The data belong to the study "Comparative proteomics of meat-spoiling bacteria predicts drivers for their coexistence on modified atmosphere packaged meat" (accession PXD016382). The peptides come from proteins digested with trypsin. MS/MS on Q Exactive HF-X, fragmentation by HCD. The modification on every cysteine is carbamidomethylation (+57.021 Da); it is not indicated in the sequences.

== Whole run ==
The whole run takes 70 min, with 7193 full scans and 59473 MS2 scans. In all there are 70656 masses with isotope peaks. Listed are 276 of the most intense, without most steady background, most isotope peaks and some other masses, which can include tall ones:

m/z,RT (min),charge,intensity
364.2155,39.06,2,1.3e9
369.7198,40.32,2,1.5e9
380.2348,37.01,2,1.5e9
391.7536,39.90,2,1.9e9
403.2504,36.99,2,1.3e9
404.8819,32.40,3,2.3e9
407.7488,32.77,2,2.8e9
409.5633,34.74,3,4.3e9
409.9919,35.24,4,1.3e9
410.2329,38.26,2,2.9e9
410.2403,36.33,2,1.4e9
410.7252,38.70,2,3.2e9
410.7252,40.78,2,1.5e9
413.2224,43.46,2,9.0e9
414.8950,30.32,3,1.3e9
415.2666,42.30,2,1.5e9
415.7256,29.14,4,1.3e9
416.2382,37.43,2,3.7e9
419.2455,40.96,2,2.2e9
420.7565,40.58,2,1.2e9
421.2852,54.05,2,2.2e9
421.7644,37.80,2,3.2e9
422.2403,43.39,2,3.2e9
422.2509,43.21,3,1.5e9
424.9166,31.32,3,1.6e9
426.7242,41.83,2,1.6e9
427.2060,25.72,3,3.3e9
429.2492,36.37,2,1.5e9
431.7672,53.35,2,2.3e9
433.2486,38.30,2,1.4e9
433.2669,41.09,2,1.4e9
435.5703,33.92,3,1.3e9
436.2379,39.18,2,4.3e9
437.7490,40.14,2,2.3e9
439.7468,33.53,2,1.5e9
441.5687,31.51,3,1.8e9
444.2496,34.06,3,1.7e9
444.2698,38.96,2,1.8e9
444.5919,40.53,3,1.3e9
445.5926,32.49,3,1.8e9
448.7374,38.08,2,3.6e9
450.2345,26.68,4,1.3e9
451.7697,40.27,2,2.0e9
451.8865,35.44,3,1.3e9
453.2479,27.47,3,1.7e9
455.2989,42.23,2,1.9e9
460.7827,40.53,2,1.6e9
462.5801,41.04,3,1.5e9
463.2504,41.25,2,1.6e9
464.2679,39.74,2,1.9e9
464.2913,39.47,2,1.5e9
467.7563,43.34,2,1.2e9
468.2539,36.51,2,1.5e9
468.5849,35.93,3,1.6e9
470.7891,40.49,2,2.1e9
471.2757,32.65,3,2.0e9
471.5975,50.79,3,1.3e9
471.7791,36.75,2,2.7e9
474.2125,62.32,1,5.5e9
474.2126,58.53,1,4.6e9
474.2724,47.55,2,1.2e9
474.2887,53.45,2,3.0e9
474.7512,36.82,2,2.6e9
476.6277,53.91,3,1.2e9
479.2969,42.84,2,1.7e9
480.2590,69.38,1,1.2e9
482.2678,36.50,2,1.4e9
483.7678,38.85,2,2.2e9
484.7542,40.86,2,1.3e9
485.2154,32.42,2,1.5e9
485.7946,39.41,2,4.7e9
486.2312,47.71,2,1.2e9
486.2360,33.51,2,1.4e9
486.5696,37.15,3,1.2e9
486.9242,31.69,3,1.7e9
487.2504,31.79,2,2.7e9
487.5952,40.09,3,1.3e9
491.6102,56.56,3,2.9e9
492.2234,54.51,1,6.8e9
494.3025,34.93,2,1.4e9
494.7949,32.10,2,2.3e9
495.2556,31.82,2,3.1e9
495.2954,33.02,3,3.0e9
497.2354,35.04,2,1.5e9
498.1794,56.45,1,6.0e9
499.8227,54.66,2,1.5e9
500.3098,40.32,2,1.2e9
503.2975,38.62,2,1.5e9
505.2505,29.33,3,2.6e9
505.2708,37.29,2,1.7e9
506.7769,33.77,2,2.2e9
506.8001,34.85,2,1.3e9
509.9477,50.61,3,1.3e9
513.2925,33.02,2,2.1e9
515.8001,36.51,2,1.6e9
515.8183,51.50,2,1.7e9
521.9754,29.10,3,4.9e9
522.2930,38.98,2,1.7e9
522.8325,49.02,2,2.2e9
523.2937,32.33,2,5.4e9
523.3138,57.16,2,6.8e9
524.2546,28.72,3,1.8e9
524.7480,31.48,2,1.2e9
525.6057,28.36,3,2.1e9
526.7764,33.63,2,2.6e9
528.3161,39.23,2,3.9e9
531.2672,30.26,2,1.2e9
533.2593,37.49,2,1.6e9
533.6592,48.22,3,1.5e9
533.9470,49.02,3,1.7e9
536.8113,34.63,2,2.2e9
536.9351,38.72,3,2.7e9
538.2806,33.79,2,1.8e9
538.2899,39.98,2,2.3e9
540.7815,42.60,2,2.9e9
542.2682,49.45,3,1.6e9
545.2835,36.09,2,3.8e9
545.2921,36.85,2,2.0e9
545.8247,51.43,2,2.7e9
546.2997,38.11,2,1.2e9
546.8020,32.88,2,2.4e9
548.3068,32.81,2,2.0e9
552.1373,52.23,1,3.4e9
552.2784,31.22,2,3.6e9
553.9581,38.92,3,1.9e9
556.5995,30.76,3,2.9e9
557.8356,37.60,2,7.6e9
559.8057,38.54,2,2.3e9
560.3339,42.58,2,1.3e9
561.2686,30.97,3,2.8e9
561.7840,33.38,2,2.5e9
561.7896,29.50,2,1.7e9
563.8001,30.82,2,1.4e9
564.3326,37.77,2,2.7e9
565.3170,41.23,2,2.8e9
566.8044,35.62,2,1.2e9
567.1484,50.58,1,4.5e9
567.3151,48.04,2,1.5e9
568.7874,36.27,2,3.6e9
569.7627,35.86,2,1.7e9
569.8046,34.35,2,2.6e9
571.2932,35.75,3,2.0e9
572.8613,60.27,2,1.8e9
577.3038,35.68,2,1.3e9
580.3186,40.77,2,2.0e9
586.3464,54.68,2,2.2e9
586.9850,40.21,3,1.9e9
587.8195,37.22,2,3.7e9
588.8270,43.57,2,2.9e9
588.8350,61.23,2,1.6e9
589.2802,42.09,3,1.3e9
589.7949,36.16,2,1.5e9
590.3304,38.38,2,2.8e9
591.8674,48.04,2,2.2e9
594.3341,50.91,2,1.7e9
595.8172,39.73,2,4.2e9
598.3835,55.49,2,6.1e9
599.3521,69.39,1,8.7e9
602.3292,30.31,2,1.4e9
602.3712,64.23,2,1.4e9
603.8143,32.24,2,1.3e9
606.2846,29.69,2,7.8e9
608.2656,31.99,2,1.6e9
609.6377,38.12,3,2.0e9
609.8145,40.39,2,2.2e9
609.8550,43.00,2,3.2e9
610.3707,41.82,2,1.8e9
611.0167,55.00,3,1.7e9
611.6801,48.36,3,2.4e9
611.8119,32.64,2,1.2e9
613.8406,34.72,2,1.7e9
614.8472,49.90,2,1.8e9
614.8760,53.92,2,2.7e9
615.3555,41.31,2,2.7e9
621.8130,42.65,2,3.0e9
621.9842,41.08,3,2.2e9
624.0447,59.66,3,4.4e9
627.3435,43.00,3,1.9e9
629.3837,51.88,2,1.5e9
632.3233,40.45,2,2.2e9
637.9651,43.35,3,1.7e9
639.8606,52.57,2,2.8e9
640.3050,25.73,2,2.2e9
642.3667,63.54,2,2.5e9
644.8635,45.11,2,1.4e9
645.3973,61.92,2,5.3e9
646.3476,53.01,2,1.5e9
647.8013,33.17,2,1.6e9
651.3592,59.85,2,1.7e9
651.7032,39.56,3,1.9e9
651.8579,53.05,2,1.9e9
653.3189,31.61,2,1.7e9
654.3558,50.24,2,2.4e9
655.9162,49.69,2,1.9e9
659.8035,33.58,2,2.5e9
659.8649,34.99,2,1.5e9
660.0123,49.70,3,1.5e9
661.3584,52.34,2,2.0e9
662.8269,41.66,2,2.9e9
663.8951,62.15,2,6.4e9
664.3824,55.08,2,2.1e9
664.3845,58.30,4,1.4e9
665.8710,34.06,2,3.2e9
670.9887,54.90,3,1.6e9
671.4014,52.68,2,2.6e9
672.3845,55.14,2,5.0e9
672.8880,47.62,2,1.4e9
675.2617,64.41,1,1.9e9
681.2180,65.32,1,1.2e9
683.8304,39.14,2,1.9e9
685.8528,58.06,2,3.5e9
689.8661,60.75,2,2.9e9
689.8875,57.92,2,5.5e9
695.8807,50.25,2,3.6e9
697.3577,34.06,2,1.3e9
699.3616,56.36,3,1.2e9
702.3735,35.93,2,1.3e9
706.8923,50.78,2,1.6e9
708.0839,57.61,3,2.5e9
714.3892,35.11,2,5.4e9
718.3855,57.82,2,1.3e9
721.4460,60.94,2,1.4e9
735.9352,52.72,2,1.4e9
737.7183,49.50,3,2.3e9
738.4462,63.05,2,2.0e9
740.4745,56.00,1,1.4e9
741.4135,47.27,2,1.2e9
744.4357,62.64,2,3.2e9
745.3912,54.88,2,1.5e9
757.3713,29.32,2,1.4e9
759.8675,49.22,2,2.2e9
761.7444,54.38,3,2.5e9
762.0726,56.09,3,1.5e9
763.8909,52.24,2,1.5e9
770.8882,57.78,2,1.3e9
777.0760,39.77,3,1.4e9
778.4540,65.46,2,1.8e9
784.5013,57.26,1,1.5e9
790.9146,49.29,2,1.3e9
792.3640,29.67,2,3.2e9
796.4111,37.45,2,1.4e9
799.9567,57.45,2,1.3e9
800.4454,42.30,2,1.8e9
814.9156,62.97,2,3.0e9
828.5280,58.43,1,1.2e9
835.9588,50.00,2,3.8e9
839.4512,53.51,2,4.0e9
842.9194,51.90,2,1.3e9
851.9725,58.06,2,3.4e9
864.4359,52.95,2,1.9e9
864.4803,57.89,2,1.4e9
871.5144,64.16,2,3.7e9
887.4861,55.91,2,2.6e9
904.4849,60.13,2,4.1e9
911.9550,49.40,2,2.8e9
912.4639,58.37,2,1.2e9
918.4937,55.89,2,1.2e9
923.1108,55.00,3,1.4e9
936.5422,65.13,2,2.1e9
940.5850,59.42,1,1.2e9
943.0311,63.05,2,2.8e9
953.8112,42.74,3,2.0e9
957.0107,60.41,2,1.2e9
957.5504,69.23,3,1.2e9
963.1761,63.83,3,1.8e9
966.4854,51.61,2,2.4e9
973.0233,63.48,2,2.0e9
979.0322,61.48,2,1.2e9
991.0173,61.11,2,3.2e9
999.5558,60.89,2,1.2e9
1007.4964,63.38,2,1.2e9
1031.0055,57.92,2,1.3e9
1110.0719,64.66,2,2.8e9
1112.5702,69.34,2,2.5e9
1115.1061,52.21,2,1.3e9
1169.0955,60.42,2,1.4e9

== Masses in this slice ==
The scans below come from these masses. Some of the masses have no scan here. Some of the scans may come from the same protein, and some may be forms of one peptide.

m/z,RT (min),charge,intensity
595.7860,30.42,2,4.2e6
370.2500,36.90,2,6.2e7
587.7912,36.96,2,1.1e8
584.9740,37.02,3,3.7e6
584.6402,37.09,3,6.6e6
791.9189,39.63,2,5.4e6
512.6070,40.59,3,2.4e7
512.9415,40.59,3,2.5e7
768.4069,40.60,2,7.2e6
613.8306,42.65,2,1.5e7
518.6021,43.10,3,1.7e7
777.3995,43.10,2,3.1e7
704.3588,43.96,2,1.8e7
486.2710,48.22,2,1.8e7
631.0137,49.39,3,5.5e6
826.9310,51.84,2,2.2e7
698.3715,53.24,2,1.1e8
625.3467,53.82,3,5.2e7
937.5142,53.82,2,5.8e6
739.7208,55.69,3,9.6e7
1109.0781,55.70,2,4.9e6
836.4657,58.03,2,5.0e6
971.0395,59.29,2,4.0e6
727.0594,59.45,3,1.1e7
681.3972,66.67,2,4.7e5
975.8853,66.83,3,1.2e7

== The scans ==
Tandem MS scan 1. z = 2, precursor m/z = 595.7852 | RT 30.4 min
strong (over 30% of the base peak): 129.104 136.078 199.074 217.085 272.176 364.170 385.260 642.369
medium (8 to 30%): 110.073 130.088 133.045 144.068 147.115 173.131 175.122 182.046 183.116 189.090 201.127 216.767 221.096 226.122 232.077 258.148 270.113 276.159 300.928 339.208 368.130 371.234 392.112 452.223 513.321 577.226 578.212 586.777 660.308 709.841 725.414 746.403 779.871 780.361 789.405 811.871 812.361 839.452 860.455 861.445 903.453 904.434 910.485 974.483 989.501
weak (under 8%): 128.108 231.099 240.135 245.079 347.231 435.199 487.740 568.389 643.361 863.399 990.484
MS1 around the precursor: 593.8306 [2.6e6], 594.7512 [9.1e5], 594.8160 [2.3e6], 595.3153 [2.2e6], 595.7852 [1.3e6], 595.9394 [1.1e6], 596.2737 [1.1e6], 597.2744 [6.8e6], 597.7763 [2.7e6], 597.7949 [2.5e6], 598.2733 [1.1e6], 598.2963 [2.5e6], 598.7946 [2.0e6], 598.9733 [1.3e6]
Marked peaks: y1+ 175.122, a2+ 189.090, b2-H2O+ 199.074, b2+ 217.085, b3-H2O+ 270.113, y2+ 272.176, internal QLP 339.208, y3+ 385.260, y7++ 452.223, y8++ 487.740, y4+ 513.321, precursor-H2O++ 586.777, y5+ 642.369, y6+ 789.405, y7-CH4SO+ 839.452, y7+ 903.453, y8-CH4SO+ 910.485, y8+ 974.483
Possible identities:
1) DTANM[Oxidation]EQLPR, 99%

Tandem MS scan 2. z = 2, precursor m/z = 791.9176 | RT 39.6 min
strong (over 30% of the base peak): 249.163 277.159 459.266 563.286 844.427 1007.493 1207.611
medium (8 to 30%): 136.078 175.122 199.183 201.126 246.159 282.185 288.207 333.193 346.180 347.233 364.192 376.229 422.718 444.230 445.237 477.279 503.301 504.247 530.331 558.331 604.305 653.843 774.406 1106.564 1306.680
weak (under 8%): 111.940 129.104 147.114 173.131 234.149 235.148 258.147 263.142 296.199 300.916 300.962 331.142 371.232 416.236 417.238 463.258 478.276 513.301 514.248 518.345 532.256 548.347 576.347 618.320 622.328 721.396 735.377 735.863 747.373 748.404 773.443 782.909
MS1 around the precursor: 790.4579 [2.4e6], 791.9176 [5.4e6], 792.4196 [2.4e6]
Marked peaks: imm. Y 136.078, internal VT-CO 173.131, y1+ 175.122, internal VT 201.126, internal YV-CO 235.148, y2+ 246.159, a2+ 249.163, internal KE 258.147, internal YV 263.142, b2+ 277.159, internal YVT-H2O 346.180, internal YVT 364.192, b3+ 376.229, y7++ 422.718, b4-H2O+ 459.266, internal YVTV 463.258, b4+ 477.279, y4+ 503.301, y8++ 504.247, a5+ 548.347, b5-H2O+ 558.331, b5+ 576.347, y10++ 604.305, y11++ 653.843, b6-H2O+ 721.396, y12++ 735.377, y6+ 747.373, precursor-H2O++ 782.909, y7+ 844.427, y8+ 1007.493, y9+ 1106.564, y10+ 1207.611, y11+ 1306.680
Possible identities:
1) LYVTVYPEDKEAR, 99%

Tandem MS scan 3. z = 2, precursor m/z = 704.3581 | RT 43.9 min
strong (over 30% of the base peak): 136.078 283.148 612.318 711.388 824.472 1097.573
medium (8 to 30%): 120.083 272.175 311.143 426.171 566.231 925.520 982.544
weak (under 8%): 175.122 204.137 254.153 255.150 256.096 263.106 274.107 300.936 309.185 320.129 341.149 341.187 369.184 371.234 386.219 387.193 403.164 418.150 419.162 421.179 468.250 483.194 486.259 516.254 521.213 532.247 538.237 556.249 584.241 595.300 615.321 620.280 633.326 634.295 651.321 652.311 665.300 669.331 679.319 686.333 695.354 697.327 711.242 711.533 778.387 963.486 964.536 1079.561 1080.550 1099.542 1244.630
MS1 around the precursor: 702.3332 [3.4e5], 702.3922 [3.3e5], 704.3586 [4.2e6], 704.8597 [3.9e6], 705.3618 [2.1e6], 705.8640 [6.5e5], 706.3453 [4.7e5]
Marked peaks: imm. F 120.083, imm. Y 136.078, y1+ 175.122, y2-NH3+ 255.150, internal DGT-H2O 256.096, internal FD 263.106, y2+ 272.175, internal DGT 274.107, a2+ 283.148, b2+ 311.143, internal FDG 320.129, internal PEN 341.149, internal GTIV 371.234, y3+ 386.219, internal DGTI 387.193, internal FDGT 421.179, b3+ 426.171, b4+ 483.194, a5+ 556.249, b5-H2O+ 566.231, b5+ 584.241, y5+ 612.318, a6+ 669.331, b6-H2O+ 679.319, precursor-H2O++ 695.354, b6+ 697.327, y6+ 711.388, b7-H2O+ 778.387, y7+ 824.472, y8+ 925.520, y9-H2O+ 964.536, y9+ 982.544, y10-H2O+ 1079.561, y10-NH3+ 1080.550, y10+ 1097.573, y11+ 1244.630
Possible identities:
1) YFDGTIVPENPR, 99%

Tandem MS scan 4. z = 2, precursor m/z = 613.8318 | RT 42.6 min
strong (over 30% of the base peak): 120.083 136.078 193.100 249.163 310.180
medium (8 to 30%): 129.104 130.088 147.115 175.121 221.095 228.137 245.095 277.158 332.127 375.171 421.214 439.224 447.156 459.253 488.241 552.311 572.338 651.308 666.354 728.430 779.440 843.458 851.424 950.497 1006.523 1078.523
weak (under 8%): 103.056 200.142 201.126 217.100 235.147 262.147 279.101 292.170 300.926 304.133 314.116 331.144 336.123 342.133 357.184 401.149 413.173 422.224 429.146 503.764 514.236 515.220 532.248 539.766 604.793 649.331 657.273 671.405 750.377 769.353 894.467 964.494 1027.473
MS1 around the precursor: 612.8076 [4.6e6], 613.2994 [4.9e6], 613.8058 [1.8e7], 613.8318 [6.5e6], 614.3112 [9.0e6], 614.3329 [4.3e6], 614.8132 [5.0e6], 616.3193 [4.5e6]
Against scan 2, the neutral mass is about 356.17 Da lighter. Recurring here: scan 2's b2+. Shifted by that mass: scan 2's y8+ to 651.308 (y5+ here), y9+ to 750.377 (y6+ here), y10+ to 851.424 (y7+ here), y11+ to 950.497 (y8+ here).
Marked peaks: y1-H2O+ 129.104, y1-NH3+ 130.088, imm. Y 136.078, y1+ 147.115, a2+ 249.163, b2+ 277.158, internal PED 342.133, y4+ 488.241, y5+ 651.308, y6+ 750.377, y7+ 851.424, y8+ 950.497
Possible identities:
1) LYVTVYPEDK, 90%

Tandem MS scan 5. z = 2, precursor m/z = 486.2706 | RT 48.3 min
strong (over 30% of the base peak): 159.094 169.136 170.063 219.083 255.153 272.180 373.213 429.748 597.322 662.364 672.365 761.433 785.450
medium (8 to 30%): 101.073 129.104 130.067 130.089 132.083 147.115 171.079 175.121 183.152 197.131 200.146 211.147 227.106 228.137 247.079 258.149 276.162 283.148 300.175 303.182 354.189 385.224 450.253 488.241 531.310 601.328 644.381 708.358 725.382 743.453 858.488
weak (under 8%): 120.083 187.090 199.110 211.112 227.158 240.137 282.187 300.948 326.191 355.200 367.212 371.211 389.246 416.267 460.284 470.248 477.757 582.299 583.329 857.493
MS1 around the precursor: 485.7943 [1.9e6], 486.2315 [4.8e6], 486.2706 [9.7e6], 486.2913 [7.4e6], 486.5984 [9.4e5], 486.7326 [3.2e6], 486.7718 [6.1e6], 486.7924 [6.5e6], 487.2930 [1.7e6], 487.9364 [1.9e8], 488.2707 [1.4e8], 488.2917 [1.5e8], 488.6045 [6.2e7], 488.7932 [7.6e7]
Marked peaks: y1-H2O+ 129.104, y1-NH3+ 130.089, y1+ 147.115, imm. W 159.094, y2-H2O+ 258.149, a2+ 272.180, y2+ 276.162, b2+ 300.175, y3-H2O+ 355.200, b3+ 371.211, y3+ 373.213, precursor-NH3++ 477.757, y4+ 488.241, y5+ 601.328, y6+ 672.365, y7+ 785.450
Possible identities:
1) WLALDPEK, 99%
Apparently also in the isolation window: DMQFFGAR, charge 2, m/z 486.23; its peaks: y1+ 175.121, b2+ 247.079, y3+ 303.182, y4+ 450.253, y5+ 597.322, y6+ 725.382

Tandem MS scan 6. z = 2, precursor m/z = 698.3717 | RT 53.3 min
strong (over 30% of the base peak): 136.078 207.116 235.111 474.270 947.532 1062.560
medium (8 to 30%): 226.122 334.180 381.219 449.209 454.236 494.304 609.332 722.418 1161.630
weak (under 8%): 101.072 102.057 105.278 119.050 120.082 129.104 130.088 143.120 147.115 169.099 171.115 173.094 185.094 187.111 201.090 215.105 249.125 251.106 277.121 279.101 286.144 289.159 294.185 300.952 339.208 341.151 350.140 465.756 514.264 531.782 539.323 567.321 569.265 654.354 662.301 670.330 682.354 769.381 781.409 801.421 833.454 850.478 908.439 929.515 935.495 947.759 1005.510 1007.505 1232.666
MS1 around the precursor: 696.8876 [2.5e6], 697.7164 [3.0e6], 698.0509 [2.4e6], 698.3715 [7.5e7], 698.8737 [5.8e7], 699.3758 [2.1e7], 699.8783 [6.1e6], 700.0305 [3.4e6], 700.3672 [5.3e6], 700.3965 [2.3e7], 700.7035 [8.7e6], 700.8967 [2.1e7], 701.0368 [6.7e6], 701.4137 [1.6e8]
Marked peaks: imm. Q 101.072, imm. F 120.082, y1-H2O+ 129.104, y1-NH3+ 130.088, imm. Y 136.078, internal AV-CO 143.120, y1+ 147.115, internal AV 171.115, internal VD-CO 187.111, a2+ 207.116, internal VD 215.105, internal PQ 226.122, b2+ 235.111, internal AVD 286.144, y2+ 294.185, b3+ 334.180, internal PQL 339.208, internal DPQ 341.151, y3+ 381.219, b4+ 449.209, internal DPQL 454.236, y8-NH3++ 465.756, y8++ 474.270, y4+ 494.304, y9++ 531.782, internal PQLDI 567.321, y5+ 609.332, internal PQLDIS 654.354, y6+ 722.418, y7-NH3+ 833.454, y7+ 850.478, y8-H2O+ 929.515, y8+ 947.532, y9+ 1062.560, y10+ 1161.630, y11+ 1232.666
Possible identities:
1) YAVDPQLDISFK, 99%

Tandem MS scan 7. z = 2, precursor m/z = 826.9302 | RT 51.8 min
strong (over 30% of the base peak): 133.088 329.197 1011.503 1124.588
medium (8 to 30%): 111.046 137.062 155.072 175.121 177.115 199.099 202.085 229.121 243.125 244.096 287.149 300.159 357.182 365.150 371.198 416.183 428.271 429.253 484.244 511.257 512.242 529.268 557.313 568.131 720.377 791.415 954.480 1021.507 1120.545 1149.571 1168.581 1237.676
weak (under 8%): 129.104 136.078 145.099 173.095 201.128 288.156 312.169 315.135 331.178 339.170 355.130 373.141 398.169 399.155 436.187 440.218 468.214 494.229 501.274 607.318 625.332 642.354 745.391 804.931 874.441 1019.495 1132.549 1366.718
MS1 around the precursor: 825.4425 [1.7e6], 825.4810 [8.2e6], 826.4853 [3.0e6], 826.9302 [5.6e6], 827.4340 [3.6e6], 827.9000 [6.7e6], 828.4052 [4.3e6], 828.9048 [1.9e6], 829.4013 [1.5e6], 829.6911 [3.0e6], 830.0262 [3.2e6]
Marked peaks: imm. Y 136.078, a2+ 145.099, b2+ 173.095, y1+ 175.121, internal EV 229.121, internal NE 244.096, y3-NH3+ 312.169, internal ANE 315.135, y3+ 329.197, internal NEL-H2O 339.170, internal NEL 357.182, b4-H2O+ 398.169, b4-NH3+ 399.155, b4+ 416.183, y4+ 428.271, a5+ 501.274, b5-H2O+ 511.257, b5-NH3+ 512.242, b5+ 529.268, y5+ 557.313, b6-NH3+ 625.332, b6+ 642.354, y6+ 720.377, y7+ 791.415, y8+ 954.480, y9+ 1011.503, y10+ 1124.588, y11+ 1237.676, y12+ 1366.718
Possible identities:
1) TANELLGYAYEVPGR, 99%
Apparently also in the isolation window: SNYAVTGLYFYDNK, charge 2, m/z 827.90; its peaks: b2+ 202.085, b3+ 365.150, b4+ 436.187, y8+ 1019.495, y9+ 1120.545

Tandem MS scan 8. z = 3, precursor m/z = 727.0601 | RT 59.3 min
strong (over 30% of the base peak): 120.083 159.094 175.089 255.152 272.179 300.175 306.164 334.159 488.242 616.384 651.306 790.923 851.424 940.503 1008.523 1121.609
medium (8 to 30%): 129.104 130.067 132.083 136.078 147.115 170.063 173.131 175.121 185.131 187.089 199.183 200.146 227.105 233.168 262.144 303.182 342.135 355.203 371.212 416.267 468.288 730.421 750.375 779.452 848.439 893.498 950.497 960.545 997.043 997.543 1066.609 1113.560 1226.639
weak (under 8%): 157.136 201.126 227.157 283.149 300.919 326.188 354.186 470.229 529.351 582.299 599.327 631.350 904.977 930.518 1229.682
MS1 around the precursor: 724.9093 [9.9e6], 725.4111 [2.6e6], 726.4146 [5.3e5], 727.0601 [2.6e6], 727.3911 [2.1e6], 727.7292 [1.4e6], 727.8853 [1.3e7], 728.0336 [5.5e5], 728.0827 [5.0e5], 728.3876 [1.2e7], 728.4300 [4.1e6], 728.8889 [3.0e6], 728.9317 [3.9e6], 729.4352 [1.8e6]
Compared with scan 4, this peptide measures about 952.51 Da heavier. Shared peaks include scan 4's y1+, y4+, y5+, y6+, y7+ and y8+. Shifted by that mass: that scan's b2+ to 1229.682 (b10+ here).
Marked peaks: y1-H2O+ 129.104, imm. Y 136.078, y1+ 147.115, internal LA-CO 157.136, imm. W 159.094, internal VT-CO 173.131, internal LA 185.131, y3-H2O++ 187.089, internal VT 201.126, internal PE 227.105, y2+ 262.144, a2+ 272.179, b2+ 300.175, internal DPE 342.135, internal PEK 355.203, b3+ 371.212, internal PEKL 468.288, y4-H2O+ 470.229, y4+ 488.242, b5+ 599.327, internal PEKLY 631.350, y5+ 651.306, internal PEKLYV 730.421, y6+ 750.375, y13++ 790.923, y14++ 848.439, y7+ 851.424, y15++ 904.977, y16++ 940.503, y8+ 950.497, y17++ 997.043, y17++ 13C 997.543, b17-NH3++ 1008.523, b9+ 1066.609, y9+ 1113.560, y10+ 1226.639, b10+ 1229.682
Possible identities:
1) WLALDPEKLYVTVYPEDK, 99%
Apparently also in the isolation window: FWLDNYSLLQR, charge 2, m/z 727.89; its peaks: y1+ 175.121, y2+ 303.182, b2+ 334.159, y3+ 416.267, y4+ 529.351, y5+ 616.384, y6+ 779.452, y7+ 893.498, y9+ 1121.609

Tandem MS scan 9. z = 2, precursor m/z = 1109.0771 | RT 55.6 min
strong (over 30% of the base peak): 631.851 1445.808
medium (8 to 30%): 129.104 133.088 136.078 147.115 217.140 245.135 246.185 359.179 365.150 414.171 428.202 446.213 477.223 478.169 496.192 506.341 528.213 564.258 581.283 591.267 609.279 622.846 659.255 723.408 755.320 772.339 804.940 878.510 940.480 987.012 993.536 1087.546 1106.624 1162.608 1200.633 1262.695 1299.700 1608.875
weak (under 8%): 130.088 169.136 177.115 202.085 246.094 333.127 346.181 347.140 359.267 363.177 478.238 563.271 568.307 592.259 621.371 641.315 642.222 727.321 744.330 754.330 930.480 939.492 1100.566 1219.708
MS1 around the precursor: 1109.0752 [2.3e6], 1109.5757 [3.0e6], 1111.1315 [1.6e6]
Marked peaks: y1-H2O+ 129.104, y1-NH3+ 130.088, imm. Y 136.078, y1+ 147.115, internal NS 202.085, a2+ 217.140, b2+ 245.135, internal MN 246.094, y2+ 246.185, internal MNS 333.127, internal NSY-H2O 347.140, b3+ 359.179, y3+ 359.267, internal NSY 365.150, internal SYY 414.171, b4-H2O+ 428.202, b4+ 446.213, internal MNSY 496.192, y4+ 506.341, internal NSYY 528.213, internal PEILD 568.307, a5+ 581.283, b5-H2O+ 591.267, b5+ 609.279, y5+ 621.371, y12++ 723.408, b6-H2O+ 754.330, b6-NH3+ 755.320, b6+ 772.339, y13++ 804.940, y7+ 878.510, y16++ 987.012, y8+ 993.536, precursor-NH3++ 1100.566, y9+ 1106.624, y10+ 1219.708, y12+ 1445.808, y13+ 1608.875
Possible identities:
1) IMNSYYPEILDKEDFIVK, 99%

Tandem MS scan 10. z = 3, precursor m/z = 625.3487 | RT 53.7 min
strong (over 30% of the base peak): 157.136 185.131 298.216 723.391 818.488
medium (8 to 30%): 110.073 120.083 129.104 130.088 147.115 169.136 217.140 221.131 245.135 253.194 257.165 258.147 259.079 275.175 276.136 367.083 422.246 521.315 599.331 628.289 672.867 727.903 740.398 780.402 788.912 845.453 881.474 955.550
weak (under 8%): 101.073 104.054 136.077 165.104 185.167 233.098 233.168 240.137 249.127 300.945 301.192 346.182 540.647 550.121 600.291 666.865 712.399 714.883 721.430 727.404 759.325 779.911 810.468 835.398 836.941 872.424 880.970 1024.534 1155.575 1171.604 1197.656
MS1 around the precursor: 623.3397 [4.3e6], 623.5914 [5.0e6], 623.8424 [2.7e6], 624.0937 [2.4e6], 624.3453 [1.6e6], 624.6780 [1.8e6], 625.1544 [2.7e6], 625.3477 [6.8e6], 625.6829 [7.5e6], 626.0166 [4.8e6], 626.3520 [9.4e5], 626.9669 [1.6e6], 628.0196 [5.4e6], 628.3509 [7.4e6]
Marked peaks: imm. Q 101.073, imm. M 104.054, imm. H 110.073, imm. F 120.083, y1-H2O+ 129.104, y1-NH3+ 130.088, y1+ 147.115, a2+ 157.136, b2+ 185.131, internal LM-CO 217.140, internal TF-CO 221.131, internal MT 233.098, internal LM 245.135, internal TF 249.127, y2-H2O+ 257.165, y2-NH3+ 258.147, y2+ 275.175, internal FQ 276.136, b3+ 298.216, internal LMT 346.182, y3+ 422.246, y4+ 521.315, y10++ 599.331, y11++ 672.867, y12-NH3++ 714.883, y6+ 721.430, y12++ 723.391, y13-H2O++ 779.911, y13-NH3++ 780.402, y13++ 788.912, y7+ 818.488, y14-NH3++ 836.941, y14++ 845.453, y15++ 880.970, y15++ 13C 881.474, y8+ 955.550, y10+ 1197.656
Possible identities:
1) LALMTFNQHPSIVFQK, 99%

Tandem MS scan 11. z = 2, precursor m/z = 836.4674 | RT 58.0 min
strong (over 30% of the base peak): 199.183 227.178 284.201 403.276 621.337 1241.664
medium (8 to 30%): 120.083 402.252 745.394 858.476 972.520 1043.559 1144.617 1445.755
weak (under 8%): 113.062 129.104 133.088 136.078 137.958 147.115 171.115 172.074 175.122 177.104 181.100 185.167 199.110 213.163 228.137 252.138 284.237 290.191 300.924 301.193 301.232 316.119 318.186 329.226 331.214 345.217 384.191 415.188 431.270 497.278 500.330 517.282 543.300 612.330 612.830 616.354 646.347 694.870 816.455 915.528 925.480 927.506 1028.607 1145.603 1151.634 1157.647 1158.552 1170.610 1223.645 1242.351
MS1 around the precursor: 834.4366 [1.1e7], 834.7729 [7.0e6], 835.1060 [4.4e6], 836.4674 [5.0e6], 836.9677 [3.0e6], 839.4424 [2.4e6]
Marked peaks: imm. F 120.083, internal LG 171.115, y1+ 175.122, internal PT-H2O 181.100, internal PT 199.110, a2+ 199.183, b2+ 227.178, internal NI 228.137, b3+ 284.201, internal LGF 318.186, y3+ 331.214, internal PTAN 384.191, y4+ 402.252, a4+ 403.276, internal EVDA 415.188, b4+ 431.270, internal PTANI 497.278, y5+ 517.282, y12-H2O++ 612.330, y12-NH3++ 612.830, y6+ 616.354, y12++ 621.337, y13++ 694.870, y7+ 745.394, y8+ 858.476, y9+ 972.520, y10+ 1043.559, y11+ 1144.617, y12-H2O+ 1223.645, y12+ 1241.664, y14+ 1445.755
Possible identities:
1) LLGFPTANIEVDAGVR, 99%

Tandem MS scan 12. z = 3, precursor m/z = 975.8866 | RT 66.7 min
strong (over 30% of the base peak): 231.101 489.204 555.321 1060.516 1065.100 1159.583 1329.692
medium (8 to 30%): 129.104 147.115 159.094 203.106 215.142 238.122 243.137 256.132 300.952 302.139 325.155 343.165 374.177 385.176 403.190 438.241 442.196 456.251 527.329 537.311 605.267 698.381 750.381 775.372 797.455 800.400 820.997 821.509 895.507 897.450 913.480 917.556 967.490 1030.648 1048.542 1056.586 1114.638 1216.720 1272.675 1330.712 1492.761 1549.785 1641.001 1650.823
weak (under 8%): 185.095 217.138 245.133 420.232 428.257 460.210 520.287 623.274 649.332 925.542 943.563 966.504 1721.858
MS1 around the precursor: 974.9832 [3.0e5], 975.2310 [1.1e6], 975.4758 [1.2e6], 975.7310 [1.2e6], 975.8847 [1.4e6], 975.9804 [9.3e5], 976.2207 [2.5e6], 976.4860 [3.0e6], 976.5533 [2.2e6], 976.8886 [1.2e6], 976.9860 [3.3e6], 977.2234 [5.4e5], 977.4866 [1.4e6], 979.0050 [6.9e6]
Marked peaks: y1-H2O+ 129.104, y1+ 147.115, imm. W 159.094, a2+ 215.142, internal PSA-H2O 238.122, b2+ 243.137, internal PSA 256.132, internal PSAS 343.165, internal PFE 374.177, internal EPSA 385.176, internal PSASL 456.251, internal PFED 489.204, internal PSASLV 555.321, b7+ 698.381, b8+ 797.455, y15++ 820.997, y9+ 917.556, y10+ 1030.648, y19-NH3++ 1056.586, y19++ 1065.100, y20++ 1114.638, y11+ 1216.720, y15+ 1641.001
Possible identities:
1) IEPSASLVPFEDPTLLWINSGVATLKK, 90%

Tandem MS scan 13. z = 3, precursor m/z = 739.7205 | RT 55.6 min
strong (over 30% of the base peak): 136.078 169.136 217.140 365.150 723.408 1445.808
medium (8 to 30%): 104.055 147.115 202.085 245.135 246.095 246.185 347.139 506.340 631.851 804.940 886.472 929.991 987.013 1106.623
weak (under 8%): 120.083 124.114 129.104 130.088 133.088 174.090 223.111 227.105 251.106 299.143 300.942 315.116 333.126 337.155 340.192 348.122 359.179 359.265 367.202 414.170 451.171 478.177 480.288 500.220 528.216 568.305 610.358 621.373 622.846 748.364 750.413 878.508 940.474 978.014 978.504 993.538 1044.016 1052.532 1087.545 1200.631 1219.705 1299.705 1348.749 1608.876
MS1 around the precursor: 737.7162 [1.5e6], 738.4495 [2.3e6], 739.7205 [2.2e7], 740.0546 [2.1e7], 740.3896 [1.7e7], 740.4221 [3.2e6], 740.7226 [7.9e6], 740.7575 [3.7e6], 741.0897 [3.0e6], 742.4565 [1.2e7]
Same neutral mass as scan 9, in a different charge state and at about the same time. Shared peaks include scan 9's y8+, y9+, y10+, y12+, y12++, y13+, y13++ and y16++.
Marked peaks: imm. M 104.055, imm. F 120.083, y1-H2O+ 129.104, y1-NH3+ 130.088, imm. Y 136.078, y1+ 147.115, internal NS-CO 174.090, internal NS 202.085, a2+ 217.140, internal SY-CO 223.111, internal PE 227.105, b2+ 245.135, internal MN 246.095, y2+ 246.185, internal SY 251.106, internal MNS-H2O 315.116, internal MNS 333.126, internal PEI 340.192, internal NSY-H2O 347.139, b3+ 359.179, internal NSY 365.150, internal SYY 414.170, y4+ 506.340, internal NSYY 528.216, internal PEILD 568.305, y10++ 610.358, y5+ 621.373, y12++ 723.408, y6+ 750.413, y13++ 804.940, y7+ 878.508, y14++ 886.472, y15++ 929.991, y16-H2O++ 978.014, y16-NH3++ 978.504, y16++ 987.013, y8+ 993.538, y17-NH3++ 1044.016, y17++ 1052.532, y9+ 1106.623, y10+ 1219.705, y11+ 1348.749, y12+ 1445.808, y13+ 1608.876
Possible identities:
1) IMNSYYPEILDKEDFIVK, 99%

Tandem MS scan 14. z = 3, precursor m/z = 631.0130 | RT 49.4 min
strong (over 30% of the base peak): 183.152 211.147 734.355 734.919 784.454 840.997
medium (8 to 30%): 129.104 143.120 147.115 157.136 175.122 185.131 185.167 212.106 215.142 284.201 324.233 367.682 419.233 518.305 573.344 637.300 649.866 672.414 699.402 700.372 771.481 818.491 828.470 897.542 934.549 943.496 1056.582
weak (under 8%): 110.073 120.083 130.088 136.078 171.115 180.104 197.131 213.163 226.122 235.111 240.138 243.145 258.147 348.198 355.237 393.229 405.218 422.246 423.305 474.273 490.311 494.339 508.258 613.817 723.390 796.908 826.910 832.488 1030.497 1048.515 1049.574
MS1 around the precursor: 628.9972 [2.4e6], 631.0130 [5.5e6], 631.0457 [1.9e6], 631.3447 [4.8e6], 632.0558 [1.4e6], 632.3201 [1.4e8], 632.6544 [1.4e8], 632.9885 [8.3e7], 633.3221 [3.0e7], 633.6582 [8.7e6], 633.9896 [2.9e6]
Marked peaks: imm. H 110.073, imm. F 120.083, y1-H2O+ 129.104, y1-NH3+ 130.088, y1+ 147.115, a2+ 157.136, b2+ 185.131, y2-NH3+ 258.147, y3-NH3+ 405.218, y3+ 422.246, y12++ 723.390, y13++ 796.908, y7+ 818.491
Possible identities:
1) LALM[Oxidation]TFNQHPSIVFQK at M+1, 90%

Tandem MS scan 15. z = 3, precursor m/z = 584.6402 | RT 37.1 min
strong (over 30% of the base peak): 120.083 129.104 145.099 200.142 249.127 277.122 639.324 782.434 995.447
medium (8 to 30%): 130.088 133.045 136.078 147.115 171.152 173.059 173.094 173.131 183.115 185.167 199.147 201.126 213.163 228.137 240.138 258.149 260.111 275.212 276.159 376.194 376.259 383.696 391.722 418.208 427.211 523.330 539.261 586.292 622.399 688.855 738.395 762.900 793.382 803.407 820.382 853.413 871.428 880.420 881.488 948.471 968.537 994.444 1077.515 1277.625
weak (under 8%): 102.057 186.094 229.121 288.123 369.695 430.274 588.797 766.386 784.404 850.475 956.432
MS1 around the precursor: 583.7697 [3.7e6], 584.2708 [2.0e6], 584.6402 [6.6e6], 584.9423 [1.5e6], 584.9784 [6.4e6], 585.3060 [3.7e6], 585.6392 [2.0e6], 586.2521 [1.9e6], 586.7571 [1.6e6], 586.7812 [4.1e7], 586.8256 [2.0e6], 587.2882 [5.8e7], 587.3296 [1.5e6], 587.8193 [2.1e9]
Marked peaks: imm. E 102.057, imm. F 120.083, y1-H2O+ 129.104, y1-NH3+ 130.088, internal TA-CO 145.099, y1+ 147.115, internal VV-CO 171.152, internal TA 173.094, internal VT-CO 173.131, internal VT-H2O 183.115, internal VV 199.147, internal VT 201.126, internal EV 229.121, a2+ 249.127, y2-H2O+ 258.149, y2+ 276.159, b2+ 277.122, internal TAD 288.123, b3+ 376.194, y9++ 539.261, y10++ 588.797, y11++ 639.324, y12++ 688.855, y13++ 738.395, b14++ 803.407, y7+ 820.382, y8+ 948.471, y9+ 1077.515, y11+ 1277.625
Possible identities:
1) FEVVTVEKQETADEK, 90%
Apparently also in the isolation window: NLKDDPTSVCVFTKK, charge 3, m/z 584.65; its peaks: b2+ 228.137, y2+ 275.212, y3+ 376.259, y4+ 523.330, b5+ 586.292, y5+ 622.399, y6+ 782.434, b8+ 871.428, y8+ 968.537

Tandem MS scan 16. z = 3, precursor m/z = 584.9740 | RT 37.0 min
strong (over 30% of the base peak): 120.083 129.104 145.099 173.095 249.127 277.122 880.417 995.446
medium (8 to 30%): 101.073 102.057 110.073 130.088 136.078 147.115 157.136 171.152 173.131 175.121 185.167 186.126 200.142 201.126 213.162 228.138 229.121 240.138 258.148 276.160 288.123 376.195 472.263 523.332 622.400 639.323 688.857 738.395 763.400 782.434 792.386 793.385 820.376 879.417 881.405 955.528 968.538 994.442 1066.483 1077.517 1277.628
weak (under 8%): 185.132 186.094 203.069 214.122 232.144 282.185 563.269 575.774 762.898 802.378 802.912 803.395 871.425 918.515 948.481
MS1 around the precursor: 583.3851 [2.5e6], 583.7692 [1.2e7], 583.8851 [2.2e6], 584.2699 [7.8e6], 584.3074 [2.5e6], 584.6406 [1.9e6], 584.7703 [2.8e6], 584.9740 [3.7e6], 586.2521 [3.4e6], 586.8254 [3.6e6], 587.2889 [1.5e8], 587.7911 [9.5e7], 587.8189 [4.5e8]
Marked peaks: imm. Q 101.073, imm. E 102.057, imm. F 120.083, y1-H2O+ 129.104, y1-NH3+ 130.088, y1+ 147.115, a2+ 249.127, y2-H2O+ 258.148, y2+ 276.160, b2+ 277.122, internal TAD 288.123, b3+ 376.195, y5+ 563.269, y11++ 639.323, y12++ 688.857, y13++ 738.395, y7-H2O+ 802.378, y14++ 802.912, b14++ 803.395, y7+ 820.376, y8+ 948.481, y9+ 1077.517, y11+ 1277.628
Possible identities:
1) FEVVTVEKQETADEK at M+1, 99%

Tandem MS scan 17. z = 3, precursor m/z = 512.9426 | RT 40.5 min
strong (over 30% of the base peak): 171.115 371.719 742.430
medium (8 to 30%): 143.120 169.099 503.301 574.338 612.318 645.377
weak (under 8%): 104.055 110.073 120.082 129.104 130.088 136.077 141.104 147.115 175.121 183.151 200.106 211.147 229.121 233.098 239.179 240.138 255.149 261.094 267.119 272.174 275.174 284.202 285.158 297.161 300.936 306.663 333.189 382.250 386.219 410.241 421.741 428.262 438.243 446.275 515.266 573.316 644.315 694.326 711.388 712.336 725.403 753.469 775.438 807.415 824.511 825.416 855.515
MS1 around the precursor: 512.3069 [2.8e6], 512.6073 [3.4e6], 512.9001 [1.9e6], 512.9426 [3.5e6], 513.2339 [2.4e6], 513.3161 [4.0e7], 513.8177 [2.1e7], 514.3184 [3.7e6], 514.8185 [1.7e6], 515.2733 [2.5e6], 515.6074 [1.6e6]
Marked peaks: imm. F 120.082, imm. Y 136.077, y1+ 175.121, y2-NH3+ 255.149, y2+ 272.174, y5++ 306.663, y3+ 386.219, y4+ 515.266, y5+ 612.318, b6-H2O+ 694.326, y6+ 711.388, b6+ 712.336, b7-H2O+ 807.415, b7+ 825.416
Possible identities:
1) KYFDGTIVPENPR at M+1, 90%

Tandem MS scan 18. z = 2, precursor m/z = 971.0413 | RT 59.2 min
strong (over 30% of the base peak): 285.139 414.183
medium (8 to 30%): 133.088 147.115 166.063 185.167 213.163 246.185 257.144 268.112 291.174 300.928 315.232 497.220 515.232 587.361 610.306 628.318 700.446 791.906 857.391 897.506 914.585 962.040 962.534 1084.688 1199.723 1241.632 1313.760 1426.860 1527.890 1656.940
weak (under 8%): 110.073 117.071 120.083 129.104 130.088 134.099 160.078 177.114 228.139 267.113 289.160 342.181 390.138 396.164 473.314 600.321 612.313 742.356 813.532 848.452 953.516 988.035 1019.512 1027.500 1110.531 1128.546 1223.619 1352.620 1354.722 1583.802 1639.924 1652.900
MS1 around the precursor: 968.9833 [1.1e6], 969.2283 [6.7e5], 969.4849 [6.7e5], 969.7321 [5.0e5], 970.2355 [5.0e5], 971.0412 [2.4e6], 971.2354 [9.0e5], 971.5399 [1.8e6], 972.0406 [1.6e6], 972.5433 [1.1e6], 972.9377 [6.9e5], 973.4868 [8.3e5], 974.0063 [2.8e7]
Marked peaks: imm. H 110.073, imm. F 120.083, y1-H2O+ 129.104, y1-NH3+ 130.088, y1+ 147.115, internal IV-CO 185.167, internal IV 213.163, internal IN 228.139, y2+ 246.185, a2+ 257.144, internal HE 267.113, b2+ 285.139, internal LNN 342.181, b3+ 414.183, y4+ 473.314, b4-H2O+ 497.220, b4+ 515.232, y5+ 587.361, a5+ 600.321, b5-H2O+ 610.306, b11-H2O++ 612.313, b5+ 628.318, y6+ 700.446, b6+ 742.356, b14++ 791.906, y7+ 813.532, b15++ 848.452, b7+ 857.391, y16++ 897.506, y8+ 914.585, precursor-H2O++ 962.040, precursor-NH3++ 962.534, b9+ 1027.500, y10+ 1084.688, b10-H2O+ 1110.531, b10+ 1128.546, y11+ 1199.723, b11-H2O+ 1223.619, b11+ 1241.632, y12+ 1313.760, b12+ 1354.722, y13+ 1426.860, y14+ 1527.890, y15-NH3+ 1639.924, y15+ 1656.940
Possible identities:
1) FHETINDGLTILNNIVK, 65%
2) FHETINDGLTILNNLVK, 30%
I/L variants: identical fragment masses.

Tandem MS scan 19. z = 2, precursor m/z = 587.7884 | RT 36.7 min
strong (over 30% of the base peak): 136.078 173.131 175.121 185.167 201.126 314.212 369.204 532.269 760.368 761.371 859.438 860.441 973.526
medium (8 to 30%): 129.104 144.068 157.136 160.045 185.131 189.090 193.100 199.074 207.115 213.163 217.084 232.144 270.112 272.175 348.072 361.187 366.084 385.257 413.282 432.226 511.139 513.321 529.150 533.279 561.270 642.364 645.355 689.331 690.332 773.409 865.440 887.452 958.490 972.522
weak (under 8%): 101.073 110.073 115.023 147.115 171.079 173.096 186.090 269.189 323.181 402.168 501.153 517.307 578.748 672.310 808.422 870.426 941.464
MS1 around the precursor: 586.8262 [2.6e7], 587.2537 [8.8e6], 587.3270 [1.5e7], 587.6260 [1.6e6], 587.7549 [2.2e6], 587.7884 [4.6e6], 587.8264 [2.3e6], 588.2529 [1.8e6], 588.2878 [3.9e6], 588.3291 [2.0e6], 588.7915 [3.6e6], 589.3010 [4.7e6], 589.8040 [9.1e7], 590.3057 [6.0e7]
Against scan 1, this peptide measures about 15.99 Da lighter. The peaks in common include that scan's b2+, y1+, y2+, y3+, y4+ and y5+. Moved by the same mass: that scan's y6+ to 773.409, y7+ to 887.452, y8+ to 958.490.
Marked peaks: imm. Q 101.073, y1+ 175.121, a2+ 189.090, b2-H2O+ 199.074, b2+ 217.084, b3-H2O+ 270.112, y2+ 272.175, y3+ 385.257, b4+ 402.168, y4+ 513.321, y5+ 642.364, y6+ 773.409, y7-NH3+ 870.426, y7+ 887.452, y8-NH3+ 941.464, y8+ 958.490
Possible identities:
1) DTANMEQLPR, 99%
Apparently also in the isolation window: SIIVAQEAADR, charge 2, m/z 586.83; its peaks: b2+ 201.126, b3+ 314.212, y3+ 361.187, b4+ 413.282, y4+ 432.226, y5+ 561.270, y6+ 689.331, y7+ 760.368, y8+ 859.438, y9+ 972.522

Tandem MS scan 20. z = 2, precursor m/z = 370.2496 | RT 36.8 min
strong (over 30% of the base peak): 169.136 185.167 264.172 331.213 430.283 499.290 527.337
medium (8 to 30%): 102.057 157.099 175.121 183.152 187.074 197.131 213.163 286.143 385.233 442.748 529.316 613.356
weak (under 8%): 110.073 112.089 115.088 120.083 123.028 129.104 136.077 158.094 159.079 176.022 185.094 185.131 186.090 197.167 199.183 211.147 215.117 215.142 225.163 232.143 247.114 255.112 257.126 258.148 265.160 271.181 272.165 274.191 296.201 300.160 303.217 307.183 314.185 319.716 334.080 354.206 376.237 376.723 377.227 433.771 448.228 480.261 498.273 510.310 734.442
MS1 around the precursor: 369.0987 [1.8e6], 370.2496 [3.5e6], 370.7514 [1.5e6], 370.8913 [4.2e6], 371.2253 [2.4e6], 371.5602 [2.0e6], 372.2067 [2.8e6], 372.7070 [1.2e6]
Marked peaks: imm. R-NH3 112.089, internal VG-CO 129.104, internal VG 157.099, y1-NH3+ 158.094, internal VP-CO 169.136, y1+ 175.121, a2+ 185.167, internal VP 197.131, b2+ 213.163, y2-NH3+ 215.117, y2+ 232.143, y5++ 264.172, internal VPV 296.201, y3-NH3+ 314.185, y3+ 331.213, y4+ 430.283, y5-NH3+ 510.310, y5+ 527.337
Possible identities:
1) LVPVVGR, 99%

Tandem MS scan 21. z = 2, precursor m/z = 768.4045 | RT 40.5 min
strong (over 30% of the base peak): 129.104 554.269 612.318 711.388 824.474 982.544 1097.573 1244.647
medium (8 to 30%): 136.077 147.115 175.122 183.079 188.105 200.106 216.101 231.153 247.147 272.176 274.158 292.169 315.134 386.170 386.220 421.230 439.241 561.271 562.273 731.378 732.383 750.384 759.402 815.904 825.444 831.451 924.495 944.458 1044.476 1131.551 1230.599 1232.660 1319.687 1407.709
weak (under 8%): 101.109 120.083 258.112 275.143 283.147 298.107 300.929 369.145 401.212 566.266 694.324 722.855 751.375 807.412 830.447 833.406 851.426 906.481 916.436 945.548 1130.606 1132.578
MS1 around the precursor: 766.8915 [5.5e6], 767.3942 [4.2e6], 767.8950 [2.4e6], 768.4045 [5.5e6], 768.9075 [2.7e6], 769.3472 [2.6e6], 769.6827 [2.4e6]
Against scan 3, the neutral mass is about 128.09 Da heavier. The peaks in common include scan 3's y2+, y3+, y5+, y6+, y7+, y9+, y10+ and y11+. Shifted by that mass: scan 3's b2+ to 439.241 (b3+ here), b3+ to 554.269 (b4+ here).
Marked peaks: a1+ 101.109, imm. F 120.083, imm. Y 136.077, y1+ 175.122, y2+ 272.176, b2-H2O+ 274.158, b2-NH3+ 275.143, b2+ 292.169, y3+ 386.220, b3-H2O+ 421.230, b3+ 439.241, b4+ 554.269, y5+ 612.318, b6-H2O+ 694.324, y6+ 711.388, precursor-H2O++ 759.402, b7-H2O+ 807.412, y7+ 824.474, b8-H2O+ 906.481, b8+ 924.495, y9+ 982.544, y10+ 1097.573, b10-H2O+ 1132.578, y11+ 1244.647, y12+ 1407.709
Possible identities:
1) KYFDGTIVPENPR, 99%

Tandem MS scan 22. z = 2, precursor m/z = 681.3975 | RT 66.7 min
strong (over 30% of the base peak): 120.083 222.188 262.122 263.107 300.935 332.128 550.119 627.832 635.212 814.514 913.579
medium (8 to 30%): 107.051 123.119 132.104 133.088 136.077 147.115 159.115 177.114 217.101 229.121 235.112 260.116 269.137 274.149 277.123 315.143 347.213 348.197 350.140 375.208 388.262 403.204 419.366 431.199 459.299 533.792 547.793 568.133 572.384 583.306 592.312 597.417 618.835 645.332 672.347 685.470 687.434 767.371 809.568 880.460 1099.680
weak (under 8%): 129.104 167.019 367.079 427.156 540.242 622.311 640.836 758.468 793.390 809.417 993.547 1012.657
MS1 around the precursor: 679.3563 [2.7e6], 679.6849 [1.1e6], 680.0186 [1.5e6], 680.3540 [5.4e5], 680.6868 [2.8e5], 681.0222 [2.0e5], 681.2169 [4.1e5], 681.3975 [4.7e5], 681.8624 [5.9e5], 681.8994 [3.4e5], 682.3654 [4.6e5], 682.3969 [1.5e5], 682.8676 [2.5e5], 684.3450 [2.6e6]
Marked peaks: imm. F 120.083, y1-H2O+ 129.104, y1+ 147.115, a2+ 235.112, b2+ 263.107, b3-H2O+ 332.128, b3+ 350.140, y3+ 388.262, b4-H2O+ 431.199, y4+ 459.299, y5+ 572.384, y6+ 685.470, y7+ 814.514, y8+ 913.579, y9+ 1012.657, y10+ 1099.680
Possible identities:
1) FDSVVELIAQLK, 99%

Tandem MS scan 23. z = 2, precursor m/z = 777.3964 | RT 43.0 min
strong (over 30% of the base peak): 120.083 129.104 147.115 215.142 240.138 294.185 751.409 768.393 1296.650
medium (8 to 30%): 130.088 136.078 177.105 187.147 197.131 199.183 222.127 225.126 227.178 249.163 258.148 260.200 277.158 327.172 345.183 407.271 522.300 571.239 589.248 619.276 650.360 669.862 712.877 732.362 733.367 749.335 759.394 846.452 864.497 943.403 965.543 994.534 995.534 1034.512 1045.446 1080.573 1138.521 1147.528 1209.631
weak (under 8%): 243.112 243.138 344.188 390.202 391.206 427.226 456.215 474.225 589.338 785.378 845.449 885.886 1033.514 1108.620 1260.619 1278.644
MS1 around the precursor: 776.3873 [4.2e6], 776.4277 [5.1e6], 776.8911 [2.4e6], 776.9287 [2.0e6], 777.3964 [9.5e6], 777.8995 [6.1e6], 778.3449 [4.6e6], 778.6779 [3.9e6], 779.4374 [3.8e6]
Marked peaks: imm. F 120.083, y1-H2O+ 129.104, y1-NH3+ 130.088, y1+ 147.115, internal TI-CO 187.147, internal TI-H2O 197.131, internal TI 215.142, b2-H2O+ 240.138, b2+ 258.148, y2-NH3+ 277.158, y2+ 294.185, b3-H2O+ 327.172, b3+ 345.183, y3+ 407.271, b4-H2O+ 456.215, b4+ 474.225, y4+ 522.300, b5-H2O+ 571.239, y6+ 650.360, y13++ 712.877, y7+ 751.409, precursor-H2O++ 768.393, b7-H2O+ 785.378, y8+ 864.497, y9+ 965.543, y10+ 1080.573, b11+ 1147.528, b12+ 1260.619, y12-H2O+ 1278.644, y12+ 1296.650
Possible identities:
1) EKSEDTITGADIFK, 99%

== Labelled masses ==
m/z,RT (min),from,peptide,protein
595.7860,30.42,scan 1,DTANM[Oxidation]EQLPR,ribF
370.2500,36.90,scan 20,LVPVVGR,alaS
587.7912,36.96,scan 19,DTANMEQLPR,ribF
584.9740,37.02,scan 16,FEVVTVEKQETADEK at M+1,ribF
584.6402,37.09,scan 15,FEVVTVEKQETADEK,ribF
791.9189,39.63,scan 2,LYVTVYPEDKEAR,alaS
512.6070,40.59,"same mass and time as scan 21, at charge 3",KYFDGTIVPENPR,alaS
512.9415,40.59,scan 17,KYFDGTIVPENPR at M+1,alaS
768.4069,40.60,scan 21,KYFDGTIVPENPR,alaS
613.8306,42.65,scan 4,LYVTVYPEDK,alaS
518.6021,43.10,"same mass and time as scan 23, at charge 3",EKSEDTITGADIFK,alaS
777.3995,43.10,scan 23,EKSEDTITGADIFK,alaS
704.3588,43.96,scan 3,YFDGTIVPENPR,alaS
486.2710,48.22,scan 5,WLALDPEK,alaS
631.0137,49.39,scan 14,LALM[Oxidation]TFNQHPSIVFQK at M+1,ribF
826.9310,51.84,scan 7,TANELLGYAYEVPGR,ribF
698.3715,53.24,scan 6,YAVDPQLDISFK,alaS
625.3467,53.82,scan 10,LALMTFNQHPSIVFQK,ribF
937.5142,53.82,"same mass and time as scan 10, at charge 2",LALMTFNQHPSIVFQK,ribF
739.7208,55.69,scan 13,IMNSYYPEILDKEDFIVK,alaS
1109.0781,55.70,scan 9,IMNSYYPEILDKEDFIVK,alaS
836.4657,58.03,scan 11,LLGFPTANIEVDAGVR,ribF
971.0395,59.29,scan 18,FHETINDGLTILNNIVK (I or L uncertain),alaS
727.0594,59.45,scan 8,WLALDPEKLYVTVYPEDK,alaS
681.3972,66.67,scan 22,FDSVVELIAQLK,ribF
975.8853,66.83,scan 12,IEPSASLVPFEDPTLLWINSGVATLKK,alaS

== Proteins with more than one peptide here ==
- Scans 1, 7, 10, 11, 14, 15, 16, 19 and 22: 6 peptides of Riboflavin biosynthesis protein (ribF, A0A2R7ZZV4). These scans cover residues 52-67, 136-145, 151-165, 182-196, 206-221 and 289-300 of its 314 residues.
- Scans 2, 3, 4, 5, 6, 8, 9, 12, 13, 17, 18, 20, 21 and 23: 12 peptides of Alanine--tRNA ligase (alaS, A0A7Z8CXM3). These scans cover residues 24-62, 117-137, 267-278, 330-354, 363-379 and 383-396 of its 882 residues.